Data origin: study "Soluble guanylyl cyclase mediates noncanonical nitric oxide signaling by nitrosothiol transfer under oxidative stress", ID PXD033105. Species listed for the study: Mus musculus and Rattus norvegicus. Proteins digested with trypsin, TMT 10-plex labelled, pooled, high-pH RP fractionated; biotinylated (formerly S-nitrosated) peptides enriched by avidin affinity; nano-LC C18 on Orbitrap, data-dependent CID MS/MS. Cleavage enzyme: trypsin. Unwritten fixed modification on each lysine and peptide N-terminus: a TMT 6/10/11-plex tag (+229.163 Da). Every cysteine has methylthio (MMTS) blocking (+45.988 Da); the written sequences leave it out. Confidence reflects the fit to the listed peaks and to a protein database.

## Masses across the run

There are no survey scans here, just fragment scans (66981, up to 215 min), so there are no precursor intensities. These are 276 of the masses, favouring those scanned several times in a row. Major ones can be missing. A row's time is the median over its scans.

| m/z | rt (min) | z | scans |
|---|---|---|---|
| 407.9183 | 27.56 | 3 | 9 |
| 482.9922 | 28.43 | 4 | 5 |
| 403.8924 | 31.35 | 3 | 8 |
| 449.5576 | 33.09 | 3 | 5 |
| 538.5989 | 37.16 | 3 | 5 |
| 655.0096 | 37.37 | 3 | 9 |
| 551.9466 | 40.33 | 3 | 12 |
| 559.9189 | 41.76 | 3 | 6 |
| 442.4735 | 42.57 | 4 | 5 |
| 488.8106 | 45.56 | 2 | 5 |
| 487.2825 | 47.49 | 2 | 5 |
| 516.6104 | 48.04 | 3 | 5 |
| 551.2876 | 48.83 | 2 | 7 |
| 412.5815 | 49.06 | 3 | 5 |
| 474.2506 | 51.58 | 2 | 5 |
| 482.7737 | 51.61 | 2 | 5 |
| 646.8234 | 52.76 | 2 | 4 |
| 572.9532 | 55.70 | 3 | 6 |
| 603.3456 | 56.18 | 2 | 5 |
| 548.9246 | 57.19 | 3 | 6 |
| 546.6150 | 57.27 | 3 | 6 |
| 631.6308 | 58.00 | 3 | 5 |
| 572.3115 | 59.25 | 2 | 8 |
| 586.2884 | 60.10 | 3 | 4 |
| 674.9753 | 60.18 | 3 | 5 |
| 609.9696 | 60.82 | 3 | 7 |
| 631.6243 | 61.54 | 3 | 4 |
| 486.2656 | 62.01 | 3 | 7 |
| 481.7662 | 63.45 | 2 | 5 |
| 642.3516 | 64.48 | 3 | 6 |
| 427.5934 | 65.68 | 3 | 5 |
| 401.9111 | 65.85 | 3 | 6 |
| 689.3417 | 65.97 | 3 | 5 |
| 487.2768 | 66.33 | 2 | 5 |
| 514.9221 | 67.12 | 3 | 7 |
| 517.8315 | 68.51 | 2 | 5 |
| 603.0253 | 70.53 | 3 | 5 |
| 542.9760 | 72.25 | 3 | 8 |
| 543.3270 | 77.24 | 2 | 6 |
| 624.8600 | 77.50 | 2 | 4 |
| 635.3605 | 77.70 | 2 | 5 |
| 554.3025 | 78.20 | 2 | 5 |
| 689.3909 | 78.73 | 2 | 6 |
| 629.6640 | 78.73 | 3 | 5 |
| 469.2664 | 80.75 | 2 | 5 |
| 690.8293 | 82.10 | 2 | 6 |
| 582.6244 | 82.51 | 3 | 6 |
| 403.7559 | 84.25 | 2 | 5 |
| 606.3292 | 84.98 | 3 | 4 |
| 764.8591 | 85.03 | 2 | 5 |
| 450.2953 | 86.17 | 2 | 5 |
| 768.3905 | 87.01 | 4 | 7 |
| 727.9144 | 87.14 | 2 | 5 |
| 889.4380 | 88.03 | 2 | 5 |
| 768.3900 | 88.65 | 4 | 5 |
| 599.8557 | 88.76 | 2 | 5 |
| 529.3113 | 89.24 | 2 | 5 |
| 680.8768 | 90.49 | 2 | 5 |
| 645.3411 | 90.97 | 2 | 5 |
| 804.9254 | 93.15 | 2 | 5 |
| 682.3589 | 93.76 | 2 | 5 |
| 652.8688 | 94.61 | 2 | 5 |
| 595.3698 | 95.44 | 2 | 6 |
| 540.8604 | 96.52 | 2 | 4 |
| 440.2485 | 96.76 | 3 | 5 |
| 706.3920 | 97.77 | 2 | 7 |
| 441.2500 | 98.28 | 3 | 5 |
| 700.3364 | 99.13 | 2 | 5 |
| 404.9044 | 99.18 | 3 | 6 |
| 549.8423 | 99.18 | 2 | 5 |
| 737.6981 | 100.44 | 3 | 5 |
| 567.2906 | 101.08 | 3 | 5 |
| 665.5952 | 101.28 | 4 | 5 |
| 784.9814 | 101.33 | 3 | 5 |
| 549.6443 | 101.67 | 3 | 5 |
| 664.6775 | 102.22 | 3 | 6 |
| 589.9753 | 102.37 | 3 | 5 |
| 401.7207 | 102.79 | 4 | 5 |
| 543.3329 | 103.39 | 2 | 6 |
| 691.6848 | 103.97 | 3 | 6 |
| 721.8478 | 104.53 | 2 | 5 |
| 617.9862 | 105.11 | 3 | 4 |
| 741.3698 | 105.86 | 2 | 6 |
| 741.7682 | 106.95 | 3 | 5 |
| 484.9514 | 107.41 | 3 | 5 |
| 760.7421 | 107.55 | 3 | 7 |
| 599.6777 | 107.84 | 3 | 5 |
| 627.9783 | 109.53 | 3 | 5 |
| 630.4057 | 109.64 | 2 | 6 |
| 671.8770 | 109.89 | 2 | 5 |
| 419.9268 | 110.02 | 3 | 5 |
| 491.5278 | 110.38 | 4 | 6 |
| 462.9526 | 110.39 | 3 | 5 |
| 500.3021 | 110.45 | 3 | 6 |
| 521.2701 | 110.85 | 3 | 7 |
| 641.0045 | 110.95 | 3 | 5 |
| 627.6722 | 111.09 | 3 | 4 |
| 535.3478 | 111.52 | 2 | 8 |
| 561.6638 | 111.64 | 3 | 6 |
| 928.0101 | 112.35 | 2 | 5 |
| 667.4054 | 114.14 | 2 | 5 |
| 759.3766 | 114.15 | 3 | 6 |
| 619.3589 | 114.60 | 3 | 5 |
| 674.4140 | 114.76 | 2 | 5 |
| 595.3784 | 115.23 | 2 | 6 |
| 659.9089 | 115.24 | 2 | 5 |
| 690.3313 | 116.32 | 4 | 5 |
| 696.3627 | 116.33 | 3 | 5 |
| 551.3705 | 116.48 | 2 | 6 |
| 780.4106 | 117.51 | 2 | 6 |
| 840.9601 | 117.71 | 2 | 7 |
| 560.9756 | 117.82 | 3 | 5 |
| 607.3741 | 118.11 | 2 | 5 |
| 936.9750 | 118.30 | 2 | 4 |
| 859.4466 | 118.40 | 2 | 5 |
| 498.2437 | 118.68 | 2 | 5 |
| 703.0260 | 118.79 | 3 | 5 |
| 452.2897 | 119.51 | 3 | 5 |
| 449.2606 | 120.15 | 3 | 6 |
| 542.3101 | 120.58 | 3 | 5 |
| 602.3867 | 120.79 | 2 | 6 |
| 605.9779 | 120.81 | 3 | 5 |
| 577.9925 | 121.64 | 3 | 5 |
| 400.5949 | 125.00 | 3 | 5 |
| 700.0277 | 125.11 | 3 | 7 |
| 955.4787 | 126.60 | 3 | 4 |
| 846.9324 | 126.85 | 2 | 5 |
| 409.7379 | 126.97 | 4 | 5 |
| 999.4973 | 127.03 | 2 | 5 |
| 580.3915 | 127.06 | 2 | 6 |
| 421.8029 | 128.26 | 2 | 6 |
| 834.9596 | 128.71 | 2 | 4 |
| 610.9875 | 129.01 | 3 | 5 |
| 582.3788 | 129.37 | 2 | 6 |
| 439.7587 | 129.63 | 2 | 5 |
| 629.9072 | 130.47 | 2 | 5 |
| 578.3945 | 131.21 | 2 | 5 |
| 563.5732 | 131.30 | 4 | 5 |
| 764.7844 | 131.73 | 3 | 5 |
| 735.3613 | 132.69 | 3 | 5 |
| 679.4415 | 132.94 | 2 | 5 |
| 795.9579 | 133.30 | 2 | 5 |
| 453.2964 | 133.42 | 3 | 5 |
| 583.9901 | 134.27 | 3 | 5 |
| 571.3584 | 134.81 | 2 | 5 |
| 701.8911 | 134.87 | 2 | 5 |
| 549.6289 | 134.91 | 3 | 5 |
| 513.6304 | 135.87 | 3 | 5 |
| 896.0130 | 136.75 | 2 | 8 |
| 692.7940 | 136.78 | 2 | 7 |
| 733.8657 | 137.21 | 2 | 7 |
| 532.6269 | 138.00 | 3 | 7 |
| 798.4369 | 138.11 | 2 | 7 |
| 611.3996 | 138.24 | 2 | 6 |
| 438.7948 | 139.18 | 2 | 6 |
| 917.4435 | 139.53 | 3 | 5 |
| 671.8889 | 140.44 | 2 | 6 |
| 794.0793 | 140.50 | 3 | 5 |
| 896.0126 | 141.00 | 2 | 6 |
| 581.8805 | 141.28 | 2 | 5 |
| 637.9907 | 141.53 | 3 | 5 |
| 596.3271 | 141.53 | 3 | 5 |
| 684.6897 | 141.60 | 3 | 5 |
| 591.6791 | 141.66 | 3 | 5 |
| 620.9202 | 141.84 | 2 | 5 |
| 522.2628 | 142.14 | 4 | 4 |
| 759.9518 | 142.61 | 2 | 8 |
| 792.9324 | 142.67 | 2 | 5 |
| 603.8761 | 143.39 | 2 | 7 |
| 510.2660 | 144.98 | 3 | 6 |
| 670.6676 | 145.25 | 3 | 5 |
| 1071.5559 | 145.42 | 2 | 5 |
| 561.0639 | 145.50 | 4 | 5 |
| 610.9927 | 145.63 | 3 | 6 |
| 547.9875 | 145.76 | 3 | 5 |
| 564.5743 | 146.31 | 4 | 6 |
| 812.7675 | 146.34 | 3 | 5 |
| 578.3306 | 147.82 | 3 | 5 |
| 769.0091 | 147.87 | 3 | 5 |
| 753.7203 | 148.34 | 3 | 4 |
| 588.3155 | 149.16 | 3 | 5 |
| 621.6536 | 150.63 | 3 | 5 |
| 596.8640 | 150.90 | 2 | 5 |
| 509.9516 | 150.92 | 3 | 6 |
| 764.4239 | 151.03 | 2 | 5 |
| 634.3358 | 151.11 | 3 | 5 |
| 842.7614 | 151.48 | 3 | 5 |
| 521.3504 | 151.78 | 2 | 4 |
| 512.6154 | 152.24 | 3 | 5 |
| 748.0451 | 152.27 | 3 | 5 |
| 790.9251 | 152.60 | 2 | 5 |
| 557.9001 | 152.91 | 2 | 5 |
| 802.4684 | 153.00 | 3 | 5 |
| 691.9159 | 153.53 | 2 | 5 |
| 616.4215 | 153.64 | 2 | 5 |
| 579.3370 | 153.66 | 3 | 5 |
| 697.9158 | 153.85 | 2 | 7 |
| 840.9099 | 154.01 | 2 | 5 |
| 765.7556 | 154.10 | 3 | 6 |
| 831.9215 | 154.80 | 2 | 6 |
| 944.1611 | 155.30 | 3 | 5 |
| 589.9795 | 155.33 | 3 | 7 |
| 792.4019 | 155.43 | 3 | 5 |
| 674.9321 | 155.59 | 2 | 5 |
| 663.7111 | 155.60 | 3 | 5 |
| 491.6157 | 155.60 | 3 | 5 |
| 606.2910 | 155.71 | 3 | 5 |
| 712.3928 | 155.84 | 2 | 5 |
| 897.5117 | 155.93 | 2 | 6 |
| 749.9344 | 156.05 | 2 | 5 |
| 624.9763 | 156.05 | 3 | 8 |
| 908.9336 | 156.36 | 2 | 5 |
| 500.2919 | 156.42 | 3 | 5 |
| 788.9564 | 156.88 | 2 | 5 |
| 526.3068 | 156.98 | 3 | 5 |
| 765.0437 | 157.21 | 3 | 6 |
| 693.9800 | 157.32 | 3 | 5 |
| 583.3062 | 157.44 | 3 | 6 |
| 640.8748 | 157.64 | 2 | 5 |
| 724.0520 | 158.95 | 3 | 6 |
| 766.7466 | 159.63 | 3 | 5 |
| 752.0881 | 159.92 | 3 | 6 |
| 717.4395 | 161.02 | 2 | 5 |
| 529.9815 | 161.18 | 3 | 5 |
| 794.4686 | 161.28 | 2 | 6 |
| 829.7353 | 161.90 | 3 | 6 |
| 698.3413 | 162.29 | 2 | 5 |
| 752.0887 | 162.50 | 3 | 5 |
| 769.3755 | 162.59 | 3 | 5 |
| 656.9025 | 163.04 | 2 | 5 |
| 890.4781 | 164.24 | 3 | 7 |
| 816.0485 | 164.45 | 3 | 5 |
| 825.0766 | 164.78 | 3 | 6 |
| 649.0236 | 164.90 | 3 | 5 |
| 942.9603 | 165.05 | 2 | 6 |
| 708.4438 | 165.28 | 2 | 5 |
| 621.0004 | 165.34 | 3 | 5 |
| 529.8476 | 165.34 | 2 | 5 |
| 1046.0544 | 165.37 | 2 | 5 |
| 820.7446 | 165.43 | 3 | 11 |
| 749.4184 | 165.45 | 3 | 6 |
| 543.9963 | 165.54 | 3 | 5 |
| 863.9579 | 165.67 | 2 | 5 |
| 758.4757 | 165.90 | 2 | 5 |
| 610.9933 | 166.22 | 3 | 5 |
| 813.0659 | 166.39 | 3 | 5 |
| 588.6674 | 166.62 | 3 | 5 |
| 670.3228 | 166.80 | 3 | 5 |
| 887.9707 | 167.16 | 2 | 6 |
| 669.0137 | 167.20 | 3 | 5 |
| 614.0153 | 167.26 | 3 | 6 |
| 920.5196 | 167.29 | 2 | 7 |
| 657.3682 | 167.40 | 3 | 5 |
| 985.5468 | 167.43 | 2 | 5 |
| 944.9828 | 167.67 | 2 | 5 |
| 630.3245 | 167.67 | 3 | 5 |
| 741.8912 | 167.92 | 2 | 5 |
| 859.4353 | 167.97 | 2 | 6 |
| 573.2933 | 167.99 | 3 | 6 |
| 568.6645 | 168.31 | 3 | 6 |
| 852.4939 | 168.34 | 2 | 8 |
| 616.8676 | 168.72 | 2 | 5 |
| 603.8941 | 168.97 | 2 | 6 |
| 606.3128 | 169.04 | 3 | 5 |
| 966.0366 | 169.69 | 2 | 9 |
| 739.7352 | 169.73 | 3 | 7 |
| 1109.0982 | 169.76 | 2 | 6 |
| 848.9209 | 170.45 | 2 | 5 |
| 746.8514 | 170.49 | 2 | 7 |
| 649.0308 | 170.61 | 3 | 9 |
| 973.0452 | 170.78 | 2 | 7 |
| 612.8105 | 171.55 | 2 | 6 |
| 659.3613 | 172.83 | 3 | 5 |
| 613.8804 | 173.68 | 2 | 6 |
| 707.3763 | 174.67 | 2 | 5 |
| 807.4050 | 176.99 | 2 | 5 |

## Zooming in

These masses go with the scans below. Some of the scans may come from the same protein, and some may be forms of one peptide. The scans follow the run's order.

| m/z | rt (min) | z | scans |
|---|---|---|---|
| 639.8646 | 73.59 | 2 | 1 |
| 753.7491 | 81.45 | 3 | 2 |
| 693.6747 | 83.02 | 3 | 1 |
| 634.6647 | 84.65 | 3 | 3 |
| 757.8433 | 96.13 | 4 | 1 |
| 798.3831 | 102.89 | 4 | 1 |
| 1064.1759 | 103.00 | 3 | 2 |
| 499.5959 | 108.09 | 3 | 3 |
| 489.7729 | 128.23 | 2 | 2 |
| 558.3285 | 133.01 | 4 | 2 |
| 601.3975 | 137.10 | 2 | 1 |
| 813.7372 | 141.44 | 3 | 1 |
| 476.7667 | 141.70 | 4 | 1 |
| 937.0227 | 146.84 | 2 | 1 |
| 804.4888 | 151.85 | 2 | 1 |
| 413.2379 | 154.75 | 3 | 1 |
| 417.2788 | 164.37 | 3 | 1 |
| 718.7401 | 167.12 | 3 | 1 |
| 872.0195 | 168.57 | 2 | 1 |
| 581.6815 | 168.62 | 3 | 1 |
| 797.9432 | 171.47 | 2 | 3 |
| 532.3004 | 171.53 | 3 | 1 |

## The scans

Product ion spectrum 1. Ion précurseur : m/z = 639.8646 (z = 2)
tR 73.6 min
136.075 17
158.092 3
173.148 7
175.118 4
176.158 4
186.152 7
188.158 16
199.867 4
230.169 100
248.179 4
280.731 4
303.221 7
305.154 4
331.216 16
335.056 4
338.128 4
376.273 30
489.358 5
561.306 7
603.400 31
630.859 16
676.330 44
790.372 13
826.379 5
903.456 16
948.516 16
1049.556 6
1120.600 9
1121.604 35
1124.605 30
Potential peptides:
1. TTEDNIK: 99%
Source protein: Hsc70-interacting protein (St13, P50503, Rattus norvegicus)
Assignments: 230.169 (tag ion); 303.221 (a1); 331.216 (b1); 376.273 (y1); 489.358 (y2); 561.306 (b3); 603.400 (y3); 630.859 (precursor-H2O^2+); 676.330 (b4); 790.372 (b5); 903.456 (b6); 948.516 (y6)

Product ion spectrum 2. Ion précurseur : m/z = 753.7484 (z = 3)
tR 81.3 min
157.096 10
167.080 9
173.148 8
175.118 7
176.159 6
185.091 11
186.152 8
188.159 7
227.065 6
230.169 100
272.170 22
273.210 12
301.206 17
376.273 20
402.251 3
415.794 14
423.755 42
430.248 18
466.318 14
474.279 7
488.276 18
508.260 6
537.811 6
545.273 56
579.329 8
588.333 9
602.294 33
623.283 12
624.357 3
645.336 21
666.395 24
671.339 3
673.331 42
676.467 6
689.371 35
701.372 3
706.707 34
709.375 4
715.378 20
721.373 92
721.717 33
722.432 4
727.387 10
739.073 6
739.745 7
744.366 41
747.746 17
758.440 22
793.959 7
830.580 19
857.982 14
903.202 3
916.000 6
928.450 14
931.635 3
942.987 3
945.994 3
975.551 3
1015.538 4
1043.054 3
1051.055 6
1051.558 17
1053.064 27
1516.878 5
Potential peptides:
1. AEDGAAPSPSSETPKK: 99%
Source protein: Myristoylated alanine-rich C-kinase substrate (Marcks, P30009, Rattus norvegicus)
Assignments: 230.169 (tag ion); 273.210 (a1); 301.206 (b1); 376.273 (y1); 402.251 (a2); 415.794 (y3^2+); 430.248 (b2); 466.318 (y4^2+); 545.273 (b3); 602.294 (b4); 645.336 (a5); 666.395 (y8^2+); 673.331 (b5); 744.366 (b6); 747.746 (precursor-H2O^3+); 758.440 (y10^2+); 793.959 (y11^2+); 830.580 (y3); 857.982 (y13^2+); 928.450 (b8); 931.635 (y4)

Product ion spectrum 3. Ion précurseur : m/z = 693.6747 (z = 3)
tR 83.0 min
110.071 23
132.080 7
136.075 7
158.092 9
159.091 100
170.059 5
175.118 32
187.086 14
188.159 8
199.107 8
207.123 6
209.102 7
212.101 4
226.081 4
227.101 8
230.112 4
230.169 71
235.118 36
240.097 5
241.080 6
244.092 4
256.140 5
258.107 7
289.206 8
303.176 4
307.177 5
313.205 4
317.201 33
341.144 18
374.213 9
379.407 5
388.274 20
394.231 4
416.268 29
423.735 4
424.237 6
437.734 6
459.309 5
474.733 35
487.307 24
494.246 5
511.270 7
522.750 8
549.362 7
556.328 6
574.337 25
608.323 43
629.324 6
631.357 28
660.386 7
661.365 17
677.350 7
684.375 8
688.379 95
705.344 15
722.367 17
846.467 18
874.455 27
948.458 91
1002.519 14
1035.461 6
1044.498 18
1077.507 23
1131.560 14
Potential peptides:
1. SVASGGWQEPENPHAQR: 99%
Source protein: Dynactin subunit 4 (Dctn4, Q9QUR2, Rattus norvegicus)
Assignments: 110.071 (Imm-H); 158.092 (y1-NH3); 159.091 (Imm-W); 175.118 (y1); 199.107 (EP-CO internal); 207.123 (PH-CO internal); 209.102 (HA internal); 212.101 (NP internal); 226.081 (EN-H2O internal); 227.101 (EP internal); 230.112 (QE-CO internal); 230.169 (tag ion); 235.118 (PH internal); 240.097 (QE-H2O internal); 244.092 (EN internal); 256.140 (y4^2+); 258.107 (QE internal); 289.206 (a1); 303.176 (y2); 317.201 (b1); 341.144 (PEN internal); 374.213 (y3); 388.274 (a2); 416.268 (b2); 459.309 (a3); 474.733 (y8^2+); 487.307 (b3); 494.246 (y4-NH3); 511.270 (y4); 556.328 (b4-H2O); 574.337 (b4); 608.323 (y5); 631.357 (b5); 660.386 (a6); 688.379 (b6); 705.344 (y6-NH3); 722.367 (y6); 846.467 (a7); 874.455 (b7); 948.458 (y8); 1002.519 (b8); 1077.507 (y9); 1131.560 (b9)

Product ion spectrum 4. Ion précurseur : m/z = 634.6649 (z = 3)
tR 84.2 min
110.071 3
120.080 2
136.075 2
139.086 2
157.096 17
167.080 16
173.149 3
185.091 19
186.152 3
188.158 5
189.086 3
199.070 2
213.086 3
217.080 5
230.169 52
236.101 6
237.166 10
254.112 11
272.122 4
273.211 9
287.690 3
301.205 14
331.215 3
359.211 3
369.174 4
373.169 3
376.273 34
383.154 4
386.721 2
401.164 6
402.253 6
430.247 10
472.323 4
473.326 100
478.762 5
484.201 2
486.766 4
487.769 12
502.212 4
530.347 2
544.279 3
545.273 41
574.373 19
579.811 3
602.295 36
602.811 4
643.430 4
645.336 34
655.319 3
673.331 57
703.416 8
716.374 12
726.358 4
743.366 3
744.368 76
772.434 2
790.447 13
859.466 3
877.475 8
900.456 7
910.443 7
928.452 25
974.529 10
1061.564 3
Compared with scan 2, the neutral mass is about 357.25 Da lighter. Recurring here: that scan's b1, b2, b3, b4, b5, b6, b8 and y1. Moved by the same mass, divided by the ion's charge: scan 2's y3 to 473.326 (y2 here), y3^2+ to 237.166 (y2^2+ here), y4 to 574.373 (y3 here), y4^2+ to 287.690 (y3^2+ here), y8^2+ to 487.769 (y7^2+ here).
Potential peptides:
1. AEDGAAPSPSSETPK: 99%
Source protein: Myristoylated alanine-rich C-kinase substrate (Marcks, P30009, Rattus norvegicus)
Assignments: 157.096 (PS-CO internal); 167.080 (PS-H2O internal); 185.091 (PS internal); 189.086 (SE-CO internal); 199.070 (SE-H2O internal); 217.080 (SE internal); 230.169 (tag ion); 237.166 (y2^2+); 254.112 (SPS-H2O internal); 272.122 (SPS internal); 273.211 (a1); 287.690 (y3^2+); 301.205 (b1); 369.174 (PSPS internal); 376.273 (y1); 386.721 (y5-H2O^2+); 401.164 (PSSE internal); 402.253 (a2); 430.247 (b2); 473.326 (y2); 478.762 (y7-H2O^2+); 487.769 (y7^2+); 502.212 (PSSET internal); 545.273 (b3); 574.373 (y3); 579.811 (y9^2+); 602.295 (b4); 645.336 (a5); 655.319 (b5-H2O); 673.331 (b5); 703.416 (y4); 716.374 (a6); 726.358 (b6-H2O); 744.368 (b6); 772.434 (y5-H2O); 790.447 (y5); 859.466 (y6-H2O); 877.475 (y6); 900.456 (a8); 910.443 (b8-H2O); 928.452 (b8); 974.529 (y7); 1061.564 (y8)

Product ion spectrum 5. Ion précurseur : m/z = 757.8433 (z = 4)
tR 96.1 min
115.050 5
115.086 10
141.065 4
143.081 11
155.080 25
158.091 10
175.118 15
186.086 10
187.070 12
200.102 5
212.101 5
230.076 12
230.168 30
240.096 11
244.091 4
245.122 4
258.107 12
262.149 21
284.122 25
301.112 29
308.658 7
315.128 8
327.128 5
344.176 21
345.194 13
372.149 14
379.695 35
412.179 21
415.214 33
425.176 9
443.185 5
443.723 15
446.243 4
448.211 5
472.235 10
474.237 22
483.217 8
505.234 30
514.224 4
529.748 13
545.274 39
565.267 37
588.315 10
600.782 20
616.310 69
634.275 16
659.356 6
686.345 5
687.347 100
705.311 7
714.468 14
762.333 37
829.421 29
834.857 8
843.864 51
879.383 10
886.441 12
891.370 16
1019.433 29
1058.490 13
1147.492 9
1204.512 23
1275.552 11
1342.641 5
Potential peptides:
1. DEAAAAAGGDAAAAPGEQAGGAGAEGAEGGESR: 99%
Source protein: Myristoylated alanine-rich C-kinase substrate (Marcks, P30009, Rattus norvegicus)
Assignments: 115.050 (GG internal); 115.086 (AA-CO internal); 143.081 (AA internal); 155.080 (PG internal); 158.091 (y1-NH3); 175.118 (y1); 186.086 (AGG internal); 187.070 (DA internal); 200.102 (QA internal); 230.076 (GGD internal); 230.168 (tag ion); 240.096 (EQ-H2O internal); 244.091 (GDA internal); 245.122 (y2-NH3); 258.107 (EQ internal); 262.149 (y2); 284.122 (PGE internal); 301.112 (AGGD internal); 315.128 (GEQ internal); 345.194 (b1); 412.179 (PGEQ internal); 446.243 (a2); 448.211 (y4); 474.237 (b2); 483.217 (PGEQA internal); 505.234 (y5); 545.274 (b3); 588.315 (a4); 616.310 (b4); 634.275 (y6); 659.356 (a5); 687.347 (b5); 705.311 (y7); 762.333 (y8); 829.421 (b7); 834.857 (y19-H2O^2+); 843.864 (y19^2+); 879.383 (y20^2+); 886.441 (b8); 891.370 (y9); 1019.433 (y11); 1058.490 (b10); 1147.492 (y13); 1204.512 (y14); 1275.552 (y15); 1342.641 (b14)

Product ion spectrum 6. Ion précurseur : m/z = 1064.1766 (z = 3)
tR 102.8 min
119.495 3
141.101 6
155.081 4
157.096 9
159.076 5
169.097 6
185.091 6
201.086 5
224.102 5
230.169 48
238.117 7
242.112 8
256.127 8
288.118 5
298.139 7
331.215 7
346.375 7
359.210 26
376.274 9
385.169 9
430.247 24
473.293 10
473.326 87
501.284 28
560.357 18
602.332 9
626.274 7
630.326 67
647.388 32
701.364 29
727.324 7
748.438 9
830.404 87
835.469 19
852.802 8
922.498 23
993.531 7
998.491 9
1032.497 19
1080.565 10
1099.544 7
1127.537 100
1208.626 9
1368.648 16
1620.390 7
Potential peptides:
1. EAAEAEPAEPGSPSAETEGASASSTSSPK: 99%
Source protein: Myristoylated alanine-rich C-kinase substrate (Marcks, P30009, Rattus norvegicus)
Assignments: 141.101 (PA-CO internal); 155.081 (PG internal); 157.096 (SP-CO internal); 159.076 (SA internal); 169.097 (PA internal); 185.091 (SP internal); 201.086 (AE internal); 224.102 (PGS-H2O internal); 230.169 (tag ion); 238.117 (PSA-H2O internal); 242.112 (PGS internal); 256.127 (PSA internal); 288.118 (SAE internal); 298.139 (AEP internal); 331.215 (a1); 359.210 (b1); 376.274 (y1); 385.169 (PSAE internal); 430.247 (b2); 473.293 (a3); 473.326 (y2); 501.284 (b3); 560.357 (y3); 602.332 (a4); 630.326 (b4); 647.388 (y4); 701.364 (b5); 748.438 (y5); 830.404 (b6); 835.469 (y6); 922.498 (y7); 993.531 (y8); 998.491 (b8); 1032.497 (y20^2+); 1080.565 (y9); 1099.544 (a9); 1127.537 (b9); 1208.626 (y11); 1368.648 (b12)

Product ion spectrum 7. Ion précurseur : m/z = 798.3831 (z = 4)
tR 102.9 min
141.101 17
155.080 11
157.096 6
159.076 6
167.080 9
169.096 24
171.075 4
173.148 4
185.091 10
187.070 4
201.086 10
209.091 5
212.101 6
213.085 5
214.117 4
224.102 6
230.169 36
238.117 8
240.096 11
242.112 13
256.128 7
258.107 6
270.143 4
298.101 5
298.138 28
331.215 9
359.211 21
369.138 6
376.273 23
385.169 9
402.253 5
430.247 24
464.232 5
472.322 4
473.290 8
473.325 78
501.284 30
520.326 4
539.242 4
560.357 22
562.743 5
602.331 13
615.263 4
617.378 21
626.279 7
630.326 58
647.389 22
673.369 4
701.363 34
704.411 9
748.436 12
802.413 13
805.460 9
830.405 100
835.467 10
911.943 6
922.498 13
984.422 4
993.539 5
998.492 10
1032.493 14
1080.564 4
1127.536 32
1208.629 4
Same neutral mass as scan 6, in a different charge state and at about the same time. Recurring here: that scan's y4, y5, y6, y7, y8, y9, y11 and y20^2+.
Potential peptides:
1. EAAEAEPAEPGSPSAETEGASASSTSSPK: 99%
Source protein: Myristoylated alanine-rich C-kinase substrate (Marcks, P30009, Rattus norvegicus)
Assignments: 141.101 (PA-CO internal); 155.080 (PG internal); 157.096 (SP-CO internal); 159.076 (SA internal); 167.080 (SP-H2O internal); 169.096 (PA internal); 185.091 (SP internal); 187.070 (EG internal); 201.086 (AE internal); 224.102 (PGS-H2O internal); 230.169 (tag ion); 238.117 (PSA-H2O internal); 240.096 (EGA-H2O internal); 242.112 (PGS internal); 256.128 (PSA internal); 258.107 (EGA internal); 298.138 (AEP internal); 331.215 (a1); 359.211 (b1); 376.273 (y1); 385.169 (PSAE internal); 402.253 (a2); 430.247 (b2); 473.290 (a3); 473.325 (y2); 501.284 (b3); 539.242 (PAEPGS internal); 560.357 (y3); 602.331 (a4); 615.263 (PSAETE internal); 630.326 (b4); 647.389 (y4); 673.369 (a5); 701.363 (b5); 748.436 (y5); 802.413 (a6); 830.405 (b6); 835.467 (y6); 911.943 (y17^2+); 922.498 (y7); 993.539 (y8); 998.492 (b8); 1032.493 (y20^2+); 1080.564 (y9); 1127.536 (b9); 1208.629 (y11)

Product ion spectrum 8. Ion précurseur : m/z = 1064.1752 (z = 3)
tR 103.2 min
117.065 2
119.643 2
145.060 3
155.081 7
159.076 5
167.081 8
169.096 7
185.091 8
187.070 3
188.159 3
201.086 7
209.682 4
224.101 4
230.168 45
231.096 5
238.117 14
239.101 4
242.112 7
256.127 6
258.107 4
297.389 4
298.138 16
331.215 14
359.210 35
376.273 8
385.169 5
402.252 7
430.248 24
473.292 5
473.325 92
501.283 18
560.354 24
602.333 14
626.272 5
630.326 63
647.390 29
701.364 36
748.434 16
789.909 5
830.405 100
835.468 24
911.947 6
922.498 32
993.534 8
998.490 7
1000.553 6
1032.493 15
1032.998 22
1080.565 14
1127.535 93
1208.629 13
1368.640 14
Same neutral mass as scan 7, at another charge and at about the same time. Shared peaks include that scan's y5, y6, y7, y8, y9, y11, y17^2+ and y20^2+.
Potential peptides:
1. EAAEAEPAEPGSPSAETEGASASSTSSPK: 99%
Source protein: Myristoylated alanine-rich C-kinase substrate (Marcks, P30009, Rattus norvegicus)
Assignments: 117.065 (GS-CO internal); 145.060 (GS internal); 155.081 (PG internal); 159.076 (SA internal); 167.081 (SP-H2O internal); 169.096 (PA internal); 185.091 (SP internal); 187.070 (EG internal); 201.086 (AE internal); 224.101 (PGS-H2O internal); 230.168 (tag ion); 231.096 (ET internal); 238.117 (PSA-H2O internal); 242.112 (PGS internal); 256.127 (PSA internal); 258.107 (EGA internal); 298.138 (AEP internal); 331.215 (a1); 359.210 (b1); 376.273 (y1); 385.169 (PSAE internal); 402.252 (a2); 430.248 (b2); 473.292 (a3); 473.325 (y2); 501.283 (b3); 560.354 (y3); 602.333 (a4); 630.326 (b4); 647.390 (y4); 701.364 (b5); 748.434 (y5); 830.405 (b6); 835.468 (y6); 911.947 (y17^2+); 922.498 (y7); 993.534 (y8); 998.490 (b8); 1032.493 (y20^2+); 1032.998 (y20^2+ iso1); 1080.565 (y9); 1127.535 (b9); 1208.629 (y11); 1368.640 (b12)

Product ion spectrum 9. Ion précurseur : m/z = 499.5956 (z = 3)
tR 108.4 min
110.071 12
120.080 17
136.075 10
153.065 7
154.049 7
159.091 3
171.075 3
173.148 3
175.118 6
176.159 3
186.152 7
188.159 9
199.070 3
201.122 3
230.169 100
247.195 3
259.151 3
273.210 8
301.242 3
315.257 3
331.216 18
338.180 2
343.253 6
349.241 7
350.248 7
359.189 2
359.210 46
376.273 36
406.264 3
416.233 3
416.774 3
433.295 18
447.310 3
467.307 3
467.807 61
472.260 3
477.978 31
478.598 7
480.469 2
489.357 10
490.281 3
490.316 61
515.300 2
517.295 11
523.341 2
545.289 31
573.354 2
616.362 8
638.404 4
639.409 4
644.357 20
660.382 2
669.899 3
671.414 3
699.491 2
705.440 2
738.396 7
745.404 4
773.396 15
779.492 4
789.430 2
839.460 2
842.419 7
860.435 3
Potential peptides:
1. EWVESM[+15.9949]GGK: 99%
Source protein: Hsc70-interacting protein (St13, P50503, Rattus norvegicus)
Assignments: 159.091 (Imm-W); 230.169 (tag ion); 331.216 (a1); 359.210 (b1); 376.273 (y1); 433.295 (y2); 490.316 (y3); 517.295 (a2); 545.289 (b2); 573.354 (y4-CH4SO); 616.362 (a3); 644.357 (b3); 660.382 (y5-CH4SO); 745.404 (a4); 773.396 (b4); 789.430 (y6-CH4SO); 842.419 (b5-H2O); 860.435 (b5)

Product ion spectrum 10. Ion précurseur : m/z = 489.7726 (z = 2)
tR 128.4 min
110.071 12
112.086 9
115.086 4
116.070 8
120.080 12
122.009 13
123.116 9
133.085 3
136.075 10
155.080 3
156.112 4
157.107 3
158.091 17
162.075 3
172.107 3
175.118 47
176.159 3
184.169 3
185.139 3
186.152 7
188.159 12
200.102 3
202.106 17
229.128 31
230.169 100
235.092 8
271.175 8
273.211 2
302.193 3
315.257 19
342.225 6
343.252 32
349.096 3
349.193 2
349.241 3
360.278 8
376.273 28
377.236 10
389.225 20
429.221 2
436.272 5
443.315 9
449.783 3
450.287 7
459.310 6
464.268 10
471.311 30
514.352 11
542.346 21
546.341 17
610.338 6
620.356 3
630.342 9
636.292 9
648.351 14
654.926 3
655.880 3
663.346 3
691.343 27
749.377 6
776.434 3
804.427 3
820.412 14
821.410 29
Potential peptides:
1. AAVACLR: 55%
Source protein: HEAT repeat-containing protein 5B (Heatr5b, Q8C547, Mus musculus), if the peptide is right
Assignments: 112.086 (Imm-R-NH3); 157.107 (y1-H2O); 158.091 (y1-NH3); 175.118 (y1); 230.169 (tag ion); 271.175 (y2-NH3); 273.211 (a1); 443.315 (a3); 471.311 (b3); 514.352 (a4); 542.346 (b4); 663.346 (a5); 691.343 (b5); 776.434 (a6); 804.427 (b6)

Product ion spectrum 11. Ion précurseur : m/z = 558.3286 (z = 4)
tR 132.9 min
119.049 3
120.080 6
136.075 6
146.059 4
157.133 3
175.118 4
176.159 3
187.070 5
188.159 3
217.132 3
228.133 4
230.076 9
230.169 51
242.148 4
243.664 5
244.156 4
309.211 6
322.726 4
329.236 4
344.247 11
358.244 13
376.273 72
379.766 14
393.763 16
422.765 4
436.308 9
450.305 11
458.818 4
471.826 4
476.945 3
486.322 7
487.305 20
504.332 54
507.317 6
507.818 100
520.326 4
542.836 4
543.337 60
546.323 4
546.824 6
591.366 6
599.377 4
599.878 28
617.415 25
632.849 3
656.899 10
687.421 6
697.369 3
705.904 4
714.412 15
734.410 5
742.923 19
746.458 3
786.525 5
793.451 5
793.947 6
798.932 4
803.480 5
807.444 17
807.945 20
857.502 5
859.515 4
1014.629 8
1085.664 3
Potential peptides:
1. KGAAIDALNDGELQK: 99%
Source protein: Hsc70-interacting protein (St13, P50503, Rattus norvegicus)
Assignments: 187.070 (DA internal); 228.133 (LN internal); 230.076 (ND internal); 230.169 (tag ion); 242.148 (LQ internal); 244.156 (y2-NH3^2+); 309.211 (y3^2+); 322.726 (b2^2+); 358.244 (b3^2+); 376.273 (y1); 393.763 (b4^2+); 450.305 (b5^2+); 486.322 (y2-H2O); 487.305 (y2-NH3); 504.332 (y2); 507.818 (b6^2+); 543.337 (b7^2+); 591.366 (b8-NH3^2+); 599.878 (b8^2+); 617.415 (y3); 656.899 (b9^2+); 705.904 (b10-NH3^2+); 714.412 (b10^2+); 734.410 (b11-NH3^2+); 742.923 (b11^2+); 746.458 (y4); 786.525 (b4); 798.932 (b12-NH3^2+); 803.480 (y5); 807.444 (b12^2+); 807.945 (b12^2+ iso1); 1014.629 (b6); 1085.664 (b7)

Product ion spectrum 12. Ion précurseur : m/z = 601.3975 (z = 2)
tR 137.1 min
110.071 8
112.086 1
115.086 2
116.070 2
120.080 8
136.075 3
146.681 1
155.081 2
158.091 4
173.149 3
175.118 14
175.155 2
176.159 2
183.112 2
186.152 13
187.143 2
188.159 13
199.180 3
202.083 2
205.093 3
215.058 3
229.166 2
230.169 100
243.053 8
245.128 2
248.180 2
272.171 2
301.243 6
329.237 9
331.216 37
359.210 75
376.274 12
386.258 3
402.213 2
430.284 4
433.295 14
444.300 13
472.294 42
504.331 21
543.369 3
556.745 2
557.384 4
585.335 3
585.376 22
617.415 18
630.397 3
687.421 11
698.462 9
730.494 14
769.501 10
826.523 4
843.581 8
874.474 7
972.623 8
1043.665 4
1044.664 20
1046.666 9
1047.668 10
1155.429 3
Potential peptides:
1. ELILAGK: 98%
Source protein: Dynactin subunit 4 (Dctn4, Q9QUR2, Rattus norvegicus) (or a close relative)
Assignments: 230.169 (tag ion); 331.216 (a1); 359.210 (b1); 376.274 (y1); 433.295 (y2); 444.300 (a2); 472.294 (b2); 504.331 (y3); 557.384 (a3); 585.376 (b3); 617.415 (y4); 698.462 (b4); 730.494 (y5); 769.501 (b5); 826.523 (b6); 843.581 (y6)

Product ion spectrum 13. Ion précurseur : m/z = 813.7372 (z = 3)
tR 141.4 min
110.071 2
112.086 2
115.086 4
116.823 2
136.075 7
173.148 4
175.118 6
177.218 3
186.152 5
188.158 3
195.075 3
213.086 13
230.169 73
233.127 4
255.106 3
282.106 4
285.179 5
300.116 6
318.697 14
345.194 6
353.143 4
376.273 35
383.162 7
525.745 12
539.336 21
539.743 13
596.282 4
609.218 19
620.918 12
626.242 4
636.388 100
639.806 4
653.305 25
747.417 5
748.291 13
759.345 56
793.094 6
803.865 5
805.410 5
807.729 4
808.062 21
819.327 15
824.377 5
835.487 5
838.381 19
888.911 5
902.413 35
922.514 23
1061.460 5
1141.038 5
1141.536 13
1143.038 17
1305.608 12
Potential peptides:
1. DCDRAIEINPDSAQPYK: 99%
Source protein: Hsc70-interacting protein (St13, P50503, Rattus norvegicus)
Assignments: 112.086 (Imm-R-NH3); 136.075 (Imm-Y); 213.086 (PD internal); 230.169 (tag ion); 282.106 (PDS-H2O internal); 300.116 (PDS internal); 318.697 (y3^2+); 345.194 (b1); 376.273 (y1); 383.162 (b4^2+); 539.336 (y2); 539.743 (b7^2+); 596.282 (b8^2+); 609.218 (b3); 636.388 (y3); 653.305 (b9^2+); 747.417 (y4-NH3); 748.291 (b4-NH3); 759.345 (b11^2+); 807.729 (precursor-H2O^3+); 808.062 (precursor-NH3^3+); 819.327 (b5-NH3); 835.487 (y5); 838.381 (b13^2+); 902.413 (b14^2+); 922.514 (y6); 1061.460 (b7-NH3); 1305.608 (b9)

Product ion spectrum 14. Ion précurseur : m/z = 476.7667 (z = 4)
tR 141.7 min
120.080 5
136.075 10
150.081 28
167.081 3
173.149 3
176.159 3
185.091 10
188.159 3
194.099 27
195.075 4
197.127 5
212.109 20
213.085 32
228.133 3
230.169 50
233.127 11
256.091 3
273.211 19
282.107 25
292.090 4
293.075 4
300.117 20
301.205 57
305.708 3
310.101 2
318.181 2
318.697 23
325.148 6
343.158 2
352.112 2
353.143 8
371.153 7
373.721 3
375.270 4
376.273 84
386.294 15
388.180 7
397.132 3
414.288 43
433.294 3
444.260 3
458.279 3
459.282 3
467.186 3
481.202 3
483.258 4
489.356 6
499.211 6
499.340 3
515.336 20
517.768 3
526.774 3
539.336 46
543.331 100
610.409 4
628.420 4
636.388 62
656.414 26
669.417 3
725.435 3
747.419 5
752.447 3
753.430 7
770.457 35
Relative to scan 13, this peptide measures about 535.15 Da lighter. Shared peaks include scan 13's y1, y2, y3 and y3^2+. Shifted by that mass: scan 13's b9 to 770.457 (b5 here).
Potential peptides:
1. AIEINPDSAQPYK: 99%
Source protein: Hsc70-interacting protein (St13, P50503, Rattus norvegicus)
Assignments: 136.075 (Imm-Y); 185.091 (PD-CO internal); 213.085 (PD internal); 228.133 (IN internal); 230.169 (tag ion); 273.211 (a1); 282.107 (PDS-H2O internal); 300.117 (PDS internal); 301.205 (b1); 318.697 (y3^2+); 371.153 (PDSA internal); 376.273 (y1); 386.294 (a2); 414.288 (b2); 499.211 (PDSAQ internal); 515.336 (a3); 539.336 (y2); 543.331 (b3); 628.420 (a4); 636.388 (y3); 656.414 (b4); 747.419 (y4-NH3); 752.447 (b5-H2O); 753.430 (b5-NH3); 770.457 (b5)

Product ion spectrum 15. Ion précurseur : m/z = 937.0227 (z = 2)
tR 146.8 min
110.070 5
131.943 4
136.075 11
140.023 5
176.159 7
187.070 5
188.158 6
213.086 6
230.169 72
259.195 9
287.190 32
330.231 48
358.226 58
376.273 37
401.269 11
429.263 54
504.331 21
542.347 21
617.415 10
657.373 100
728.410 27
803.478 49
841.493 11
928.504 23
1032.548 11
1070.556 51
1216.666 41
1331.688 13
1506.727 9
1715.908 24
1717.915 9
Against scan 11, this peptide measures about 357.25 Da lighter. Recurring here: that scan's y1, y2, y3 and y5. Shifted by that mass: scan 11's b4 to 429.263 (b3 here), b6 to 657.373 (b5 here), b7 to 728.410 (b6 here).
Potential peptides:
1. GAAIDALNDGELQK: 99%
Source protein: Hsc70-interacting protein (St13, P50503, Rattus norvegicus)
Assignments: 187.070 (DA internal); 230.169 (tag ion); 259.195 (a1); 287.190 (b1); 330.231 (a2); 358.226 (b2); 376.273 (y1); 401.269 (a3); 429.263 (b3); 504.331 (y2); 542.347 (b4); 617.415 (y3); 657.373 (b5); 728.410 (b6); 803.478 (y5); 841.493 (b7); 928.504 (precursor-NH3^2+); 1032.548 (y7); 1070.556 (b9); 1216.666 (y9); 1331.688 (y10)

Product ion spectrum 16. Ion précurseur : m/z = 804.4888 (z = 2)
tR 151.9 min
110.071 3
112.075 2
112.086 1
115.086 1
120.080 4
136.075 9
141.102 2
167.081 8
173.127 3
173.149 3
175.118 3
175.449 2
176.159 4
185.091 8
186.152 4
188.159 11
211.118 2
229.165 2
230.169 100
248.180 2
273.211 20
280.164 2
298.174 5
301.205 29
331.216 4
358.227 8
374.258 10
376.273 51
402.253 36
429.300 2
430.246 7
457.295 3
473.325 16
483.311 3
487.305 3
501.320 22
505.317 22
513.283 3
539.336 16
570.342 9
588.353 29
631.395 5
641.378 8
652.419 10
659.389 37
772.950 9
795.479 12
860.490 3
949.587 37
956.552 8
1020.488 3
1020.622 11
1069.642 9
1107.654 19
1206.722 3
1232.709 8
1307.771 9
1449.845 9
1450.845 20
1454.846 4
Potential peptides:
1. ATVSAPSLLYK: 99%
Source protein: Activating signal cointegrator 1 complex subunit 1 (Ascc1, Q9D8Z1, Mus musculus)
Assignments: 136.075 (Imm-Y); 167.081 (PS-H2O internal); 185.091 (PS internal); 230.169 (tag ion); 273.211 (a1); 280.164 (PSL-H2O internal); 298.174 (PSL internal); 301.205 (b1); 374.258 (a2); 376.273 (y1); 402.253 (b2); 473.325 (a3); 483.311 (b3-H2O); 501.320 (b3); 539.336 (y2); 570.342 (b4-H2O); 588.353 (b4); 631.395 (a5); 641.378 (b5-H2O); 652.419 (y3); 659.389 (b5); 795.479 (precursor-H2O^2+); 949.587 (y6); 956.552 (b8); 1020.622 (y7); 1069.642 (b9); 1107.654 (y8); 1206.722 (y9); 1232.709 (b10); 1307.771 (y10)

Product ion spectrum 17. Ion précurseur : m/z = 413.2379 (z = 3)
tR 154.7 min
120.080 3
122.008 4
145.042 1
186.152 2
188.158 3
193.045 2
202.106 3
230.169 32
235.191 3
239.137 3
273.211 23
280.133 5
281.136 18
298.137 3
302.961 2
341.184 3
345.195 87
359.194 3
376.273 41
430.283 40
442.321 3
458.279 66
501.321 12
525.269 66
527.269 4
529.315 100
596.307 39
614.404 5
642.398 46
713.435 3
Potential peptides:
1. DLALACK: 99%
Source protein: Hsc70-interacting protein (St13, P50503, Rattus norvegicus)
Assignments: 230.169 (tag ion); 345.195 (b1); 376.273 (y1); 430.283 (a2); 458.279 (b2); 501.321 (a3); 525.269 (y2); 529.315 (b3); 596.307 (y3); 614.404 (a4); 642.398 (b4); 713.435 (b5)

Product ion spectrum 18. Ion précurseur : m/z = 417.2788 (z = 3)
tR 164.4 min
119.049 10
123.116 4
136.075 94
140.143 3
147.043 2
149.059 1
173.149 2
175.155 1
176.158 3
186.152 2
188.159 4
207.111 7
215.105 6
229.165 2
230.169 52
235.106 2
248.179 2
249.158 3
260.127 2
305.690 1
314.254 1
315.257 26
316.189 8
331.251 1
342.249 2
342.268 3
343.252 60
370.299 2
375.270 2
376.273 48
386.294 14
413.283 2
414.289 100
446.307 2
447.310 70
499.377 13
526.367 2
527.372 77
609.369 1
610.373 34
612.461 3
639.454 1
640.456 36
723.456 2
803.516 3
Potential peptides:
1. LAILYAK: 99%
Source protein: Hsc70-interacting protein (St13, P50503, Rattus norvegicus)
Assignments: 136.075 (Imm-Y); 207.111 (YA-CO internal); 230.169 (tag ion); 235.106 (YA internal); 305.690 (y3^2+); 315.257 (a1); 343.252 (b1); 376.273 (y1); 386.294 (a2); 414.289 (b2); 447.310 (y2); 499.377 (a3); 527.372 (b3); 610.373 (y3); 612.461 (a4); 640.456 (b4); 723.456 (y4); 803.516 (b5)

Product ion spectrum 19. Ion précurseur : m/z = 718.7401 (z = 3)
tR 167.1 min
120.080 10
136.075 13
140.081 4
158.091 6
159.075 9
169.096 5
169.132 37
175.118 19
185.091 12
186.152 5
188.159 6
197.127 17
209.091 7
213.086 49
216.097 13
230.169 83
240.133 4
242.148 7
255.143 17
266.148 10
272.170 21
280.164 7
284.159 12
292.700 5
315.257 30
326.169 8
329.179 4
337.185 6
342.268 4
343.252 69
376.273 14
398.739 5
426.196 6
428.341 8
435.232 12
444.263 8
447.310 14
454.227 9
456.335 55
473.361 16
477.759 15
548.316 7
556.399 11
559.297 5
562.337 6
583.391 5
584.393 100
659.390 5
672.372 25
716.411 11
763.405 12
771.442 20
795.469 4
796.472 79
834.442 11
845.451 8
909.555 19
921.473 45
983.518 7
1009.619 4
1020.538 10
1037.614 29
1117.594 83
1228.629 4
Potential peptides:
1. LLQPDLQPVSASQLYPR: 99%
Source protein: Dynactin subunit 4 (Dctn4, Q9QUR2, Rattus norvegicus)
Assignments: 136.075 (Imm-Y); 158.091 (y1-NH3); 159.075 (SA internal); 169.132 (PV-CO internal); 175.118 (y1); 185.091 (PD-CO internal); 197.127 (PV internal); 213.086 (PD internal); 216.097 (SQ internal); 230.169 (tag ion); 242.148 (LQ internal); 255.143 (y2-NH3); 266.148 (y4-NH3^2+); 272.170 (y2); 284.159 (PVS internal); 315.257 (a1); 326.169 (PDL internal); 329.179 (SQL internal); 343.252 (b1); 428.341 (a2); 435.232 (y3); 454.227 (LQPD internal); 456.335 (b2); 548.316 (y4); 556.399 (a3); 559.297 (y10^2+); 584.393 (b3); 763.405 (y6); 796.472 (b5); 834.442 (y7); 909.555 (b6); 921.473 (y8); 1009.619 (a7); 1020.538 (y9); 1037.614 (b7); 1117.594 (y10); 1228.629 (y11-NH3)

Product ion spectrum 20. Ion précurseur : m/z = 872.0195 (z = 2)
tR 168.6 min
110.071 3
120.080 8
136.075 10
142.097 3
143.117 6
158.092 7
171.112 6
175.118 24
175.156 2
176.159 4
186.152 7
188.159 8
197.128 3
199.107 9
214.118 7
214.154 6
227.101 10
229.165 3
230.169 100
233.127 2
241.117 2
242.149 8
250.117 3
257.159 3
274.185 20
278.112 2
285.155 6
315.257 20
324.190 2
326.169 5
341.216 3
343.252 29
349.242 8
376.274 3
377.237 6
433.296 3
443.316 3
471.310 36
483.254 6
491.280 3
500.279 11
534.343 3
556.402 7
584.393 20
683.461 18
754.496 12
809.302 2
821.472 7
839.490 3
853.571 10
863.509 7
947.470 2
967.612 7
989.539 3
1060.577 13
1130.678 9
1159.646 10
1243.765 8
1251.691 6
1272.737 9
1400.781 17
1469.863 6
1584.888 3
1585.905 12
Potential peptides:
1. IQLVAVNYIPEVR: 99%
Source protein: Dynactin subunit 4 (Dctn4, Q9QUR2, Rattus norvegicus)
Assignments: 136.075 (Imm-Y); 143.117 (VA-CO internal); 158.092 (y1-NH3); 171.112 (VA internal); 175.118 (y1); 199.107 (PE-CO internal); 214.118 (VN internal); 214.154 (QL-CO internal); 227.101 (PE internal); 230.169 (tag ion); 242.149 (QL internal); 250.117 (NY-CO internal); 257.159 (y2-NH3); 274.185 (y2); 278.112 (NY internal); 285.155 (AVN internal); 315.257 (a1); 326.169 (PEV internal); 341.216 (QLV internal); 343.252 (b1); 443.316 (a2); 471.310 (b2); 483.254 (y4-NH3); 500.279 (y4); 556.402 (a3); 584.393 (b3); 683.461 (b4); 754.496 (b5); 853.571 (b6); 863.509 (precursor-NH3^2+); 967.612 (b7); 989.539 (y8); 1060.577 (y9); 1130.678 (b8); 1159.646 (y10); 1243.765 (b9); 1272.737 (y11); 1400.781 (y12); 1469.863 (b11)

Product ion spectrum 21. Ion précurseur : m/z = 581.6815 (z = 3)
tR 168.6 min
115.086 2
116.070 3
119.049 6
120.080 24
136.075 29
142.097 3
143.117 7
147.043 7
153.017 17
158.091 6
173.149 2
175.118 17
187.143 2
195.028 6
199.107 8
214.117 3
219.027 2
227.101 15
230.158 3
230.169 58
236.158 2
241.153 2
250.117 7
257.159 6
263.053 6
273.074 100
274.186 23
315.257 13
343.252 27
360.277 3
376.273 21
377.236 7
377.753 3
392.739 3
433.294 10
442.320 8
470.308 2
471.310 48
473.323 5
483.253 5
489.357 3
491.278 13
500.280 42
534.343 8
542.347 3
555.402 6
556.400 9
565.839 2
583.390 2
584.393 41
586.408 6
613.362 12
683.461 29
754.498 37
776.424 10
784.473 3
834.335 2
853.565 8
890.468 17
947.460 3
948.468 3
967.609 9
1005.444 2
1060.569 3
The same neutral mass as scan 20, at another charge and at about the same time. Recurring here: that scan's b4, b5, b6, b7, y1, y2, y4 and y9.
Potential peptides:
1. IQLVAVNYIPEVR: 99%
Source protein: Dynactin subunit 4 (Dctn4, Q9QUR2, Rattus norvegicus)
Assignments: 136.075 (Imm-Y); 158.091 (y1-NH3); 175.118 (y1); 199.107 (PE-CO internal); 214.117 (VN internal); 227.101 (PE internal); 230.169 (tag ion); 257.159 (y2-NH3); 274.186 (y2); 315.257 (a1); 343.252 (b1); 471.310 (b2); 483.253 (y4-NH3); 500.280 (y4); 556.400 (a3); 584.393 (b3); 613.362 (y5); 683.461 (b4); 754.498 (b5); 776.424 (y6); 853.565 (b6); 890.468 (y7); 967.609 (b7); 1060.569 (y9)

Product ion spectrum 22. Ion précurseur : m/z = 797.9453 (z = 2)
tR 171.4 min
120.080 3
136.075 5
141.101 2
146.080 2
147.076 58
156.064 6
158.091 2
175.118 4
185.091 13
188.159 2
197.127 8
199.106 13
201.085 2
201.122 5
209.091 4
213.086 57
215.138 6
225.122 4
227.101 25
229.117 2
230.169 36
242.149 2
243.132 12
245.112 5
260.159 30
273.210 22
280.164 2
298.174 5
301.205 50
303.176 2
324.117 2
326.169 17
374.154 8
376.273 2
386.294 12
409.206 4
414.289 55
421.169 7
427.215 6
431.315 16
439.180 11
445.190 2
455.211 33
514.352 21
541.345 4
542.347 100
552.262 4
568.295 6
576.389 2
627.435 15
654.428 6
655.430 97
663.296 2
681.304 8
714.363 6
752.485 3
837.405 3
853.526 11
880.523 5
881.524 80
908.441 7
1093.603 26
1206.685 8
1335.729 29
Potential peptides:
1. ALQLPEPDLEIQ: 99%
Source protein: Transmembrane protein 126A (Tmem126a, Q5HZA9, Rattus norvegicus)
Assignments: 147.076 (y1); 185.091 (PD-CO internal); 199.106 (PE-CO internal); 201.122 (DL-CO internal); 209.091 (PE-H2O internal); 213.086 (PD internal); 227.101 (PE internal); 229.117 (DL internal); 230.169 (tag ion); 242.149 (y2-H2O); 243.132 (y2-NH3); 260.159 (y2); 273.210 (a1); 301.205 (b1); 326.169 (PDL internal); 386.294 (a2); 414.289 (b2); 439.180 (PEPD internal); 455.211 (EPDL internal); 514.352 (a3); 542.347 (b3); 552.262 (PEPDL internal); 568.295 (PDLEI internal); 627.435 (a4); 655.430 (b4); 681.304 (PEPDLE internal); 714.363 (y6); 752.485 (b5); 853.526 (a6); 881.524 (b6); 1093.603 (b8); 1206.685 (b9); 1335.729 (b10)

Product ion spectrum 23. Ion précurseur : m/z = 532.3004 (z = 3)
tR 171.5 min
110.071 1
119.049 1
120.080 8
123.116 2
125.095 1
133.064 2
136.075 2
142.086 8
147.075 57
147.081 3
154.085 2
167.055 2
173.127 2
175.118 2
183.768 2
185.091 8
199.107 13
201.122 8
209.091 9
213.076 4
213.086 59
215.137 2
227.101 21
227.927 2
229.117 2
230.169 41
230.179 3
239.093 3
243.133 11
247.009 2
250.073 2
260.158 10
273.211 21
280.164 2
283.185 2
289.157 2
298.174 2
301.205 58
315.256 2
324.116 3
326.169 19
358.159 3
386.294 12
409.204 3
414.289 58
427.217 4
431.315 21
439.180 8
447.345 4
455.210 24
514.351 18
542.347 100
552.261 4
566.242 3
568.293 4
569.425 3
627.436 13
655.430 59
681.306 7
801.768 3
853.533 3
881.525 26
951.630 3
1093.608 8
The same neutral mass as scan 22, at another charge and at about the same time. Shared peaks include that scan's b1, b2, b3, b4, b6, b8, y1 and y2.
Potential peptides:
1. ALQLPEPDLEIQ: 99%
Source protein: Transmembrane protein 126A (Tmem126a, Q5HZA9, Rattus norvegicus)
Assignments: 147.075 (y1); 185.091 (PD-CO internal); 199.107 (PE-CO internal); 201.122 (DL-CO internal); 209.091 (PE-H2O internal); 213.086 (PD internal); 227.101 (PE internal); 229.117 (DL internal); 230.169 (tag ion); 243.133 (y2-NH3); 260.158 (y2); 273.211 (a1); 301.205 (b1); 326.169 (PDL internal); 358.159 (DLE internal); 386.294 (a2); 414.289 (b2); 439.180 (PEPD internal); 455.210 (EPDL internal); 514.351 (a3); 542.347 (b3); 552.261 (PEPDL internal); 568.293 (PDLEI internal); 627.436 (a4); 655.430 (b4); 681.306 (PEPDLE internal); 853.533 (a6); 881.525 (b6); 1093.608 (b8)

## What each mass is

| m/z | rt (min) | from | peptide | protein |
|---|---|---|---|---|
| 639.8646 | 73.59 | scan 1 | TTEDNIK | St13 |
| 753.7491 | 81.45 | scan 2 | AEDGAAPSPSSETPKK | Marcks |
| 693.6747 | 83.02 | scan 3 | SVASGGWQEPENPHAQR | Dctn4 |
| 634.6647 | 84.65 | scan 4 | AEDGAAPSPSSETPK | Marcks |
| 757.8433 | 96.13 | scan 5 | DEAAAAAGGDAAAAPGEQAGGAGAEGAEGGESR | Marcks |
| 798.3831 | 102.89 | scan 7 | EAAEAEPAEPGSPSAETEGASASSTSSPK | Marcks |
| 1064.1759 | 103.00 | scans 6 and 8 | EAAEAEPAEPGSPSAETEGASASSTSSPK | Marcks |
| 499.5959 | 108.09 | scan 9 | EWVESM[+15.9949]GGK | St13 |
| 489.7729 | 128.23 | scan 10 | AAVACLR (uncertain) | Heatr5b, if the peptide is right |
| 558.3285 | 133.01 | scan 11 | KGAAIDALNDGELQK | St13 |
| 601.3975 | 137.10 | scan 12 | ELILAGK | Dctn4 (or a close relative) |
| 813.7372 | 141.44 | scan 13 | DCDRAIEINPDSAQPYK | St13 |
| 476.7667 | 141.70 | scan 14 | AIEINPDSAQPYK | St13 |
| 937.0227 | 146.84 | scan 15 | GAAIDALNDGELQK | St13 |
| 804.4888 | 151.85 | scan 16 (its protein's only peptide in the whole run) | ATVSAPSLLYK | Ascc1 (rests on one peptide) |
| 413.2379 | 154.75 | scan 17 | DLALACK | St13 |
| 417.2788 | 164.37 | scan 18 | LAILYAK | St13 |
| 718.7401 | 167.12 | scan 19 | LLQPDLQPVSASQLYPR | Dctn4 |
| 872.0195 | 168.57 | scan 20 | IQLVAVNYIPEVR | Dctn4 |
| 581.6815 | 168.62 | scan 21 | IQLVAVNYIPEVR | Dctn4 |
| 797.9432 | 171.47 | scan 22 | ALQLPEPDLEIQ | Tmem126a |
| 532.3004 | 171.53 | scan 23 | ALQLPEPDLEIQ | Tmem126a |

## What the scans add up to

- Scans 1, 9, 11, 13, 14, 15, 17 and 18: 8 peptides of Hsc70-interacting protein (St13, P50503, Rattus norvegicus). These scans cover residues 33-41, 63-69, 117-131, 146-152, 169-185 and 203-209 of its 368 residues.
- Scans 2, 4, 5, 6, 7 and 8: 4 peptides of Myristoylated alanine-rich C-kinase substrate (Marcks, P30009, Rattus norvegicus). These scans cover residues 102-146 and 187-219 of its 309 residues.
- Scans 3, 12, 19, 20 and 21: 4 peptides of Dynactin subunit 4 (Dctn4, Q9QUR2, Rattus norvegicus). These scans cover residues 127-143, 256-272, 305-317 and 371-377 of its 467 residues. 1 of the peptides could also come from a close relative.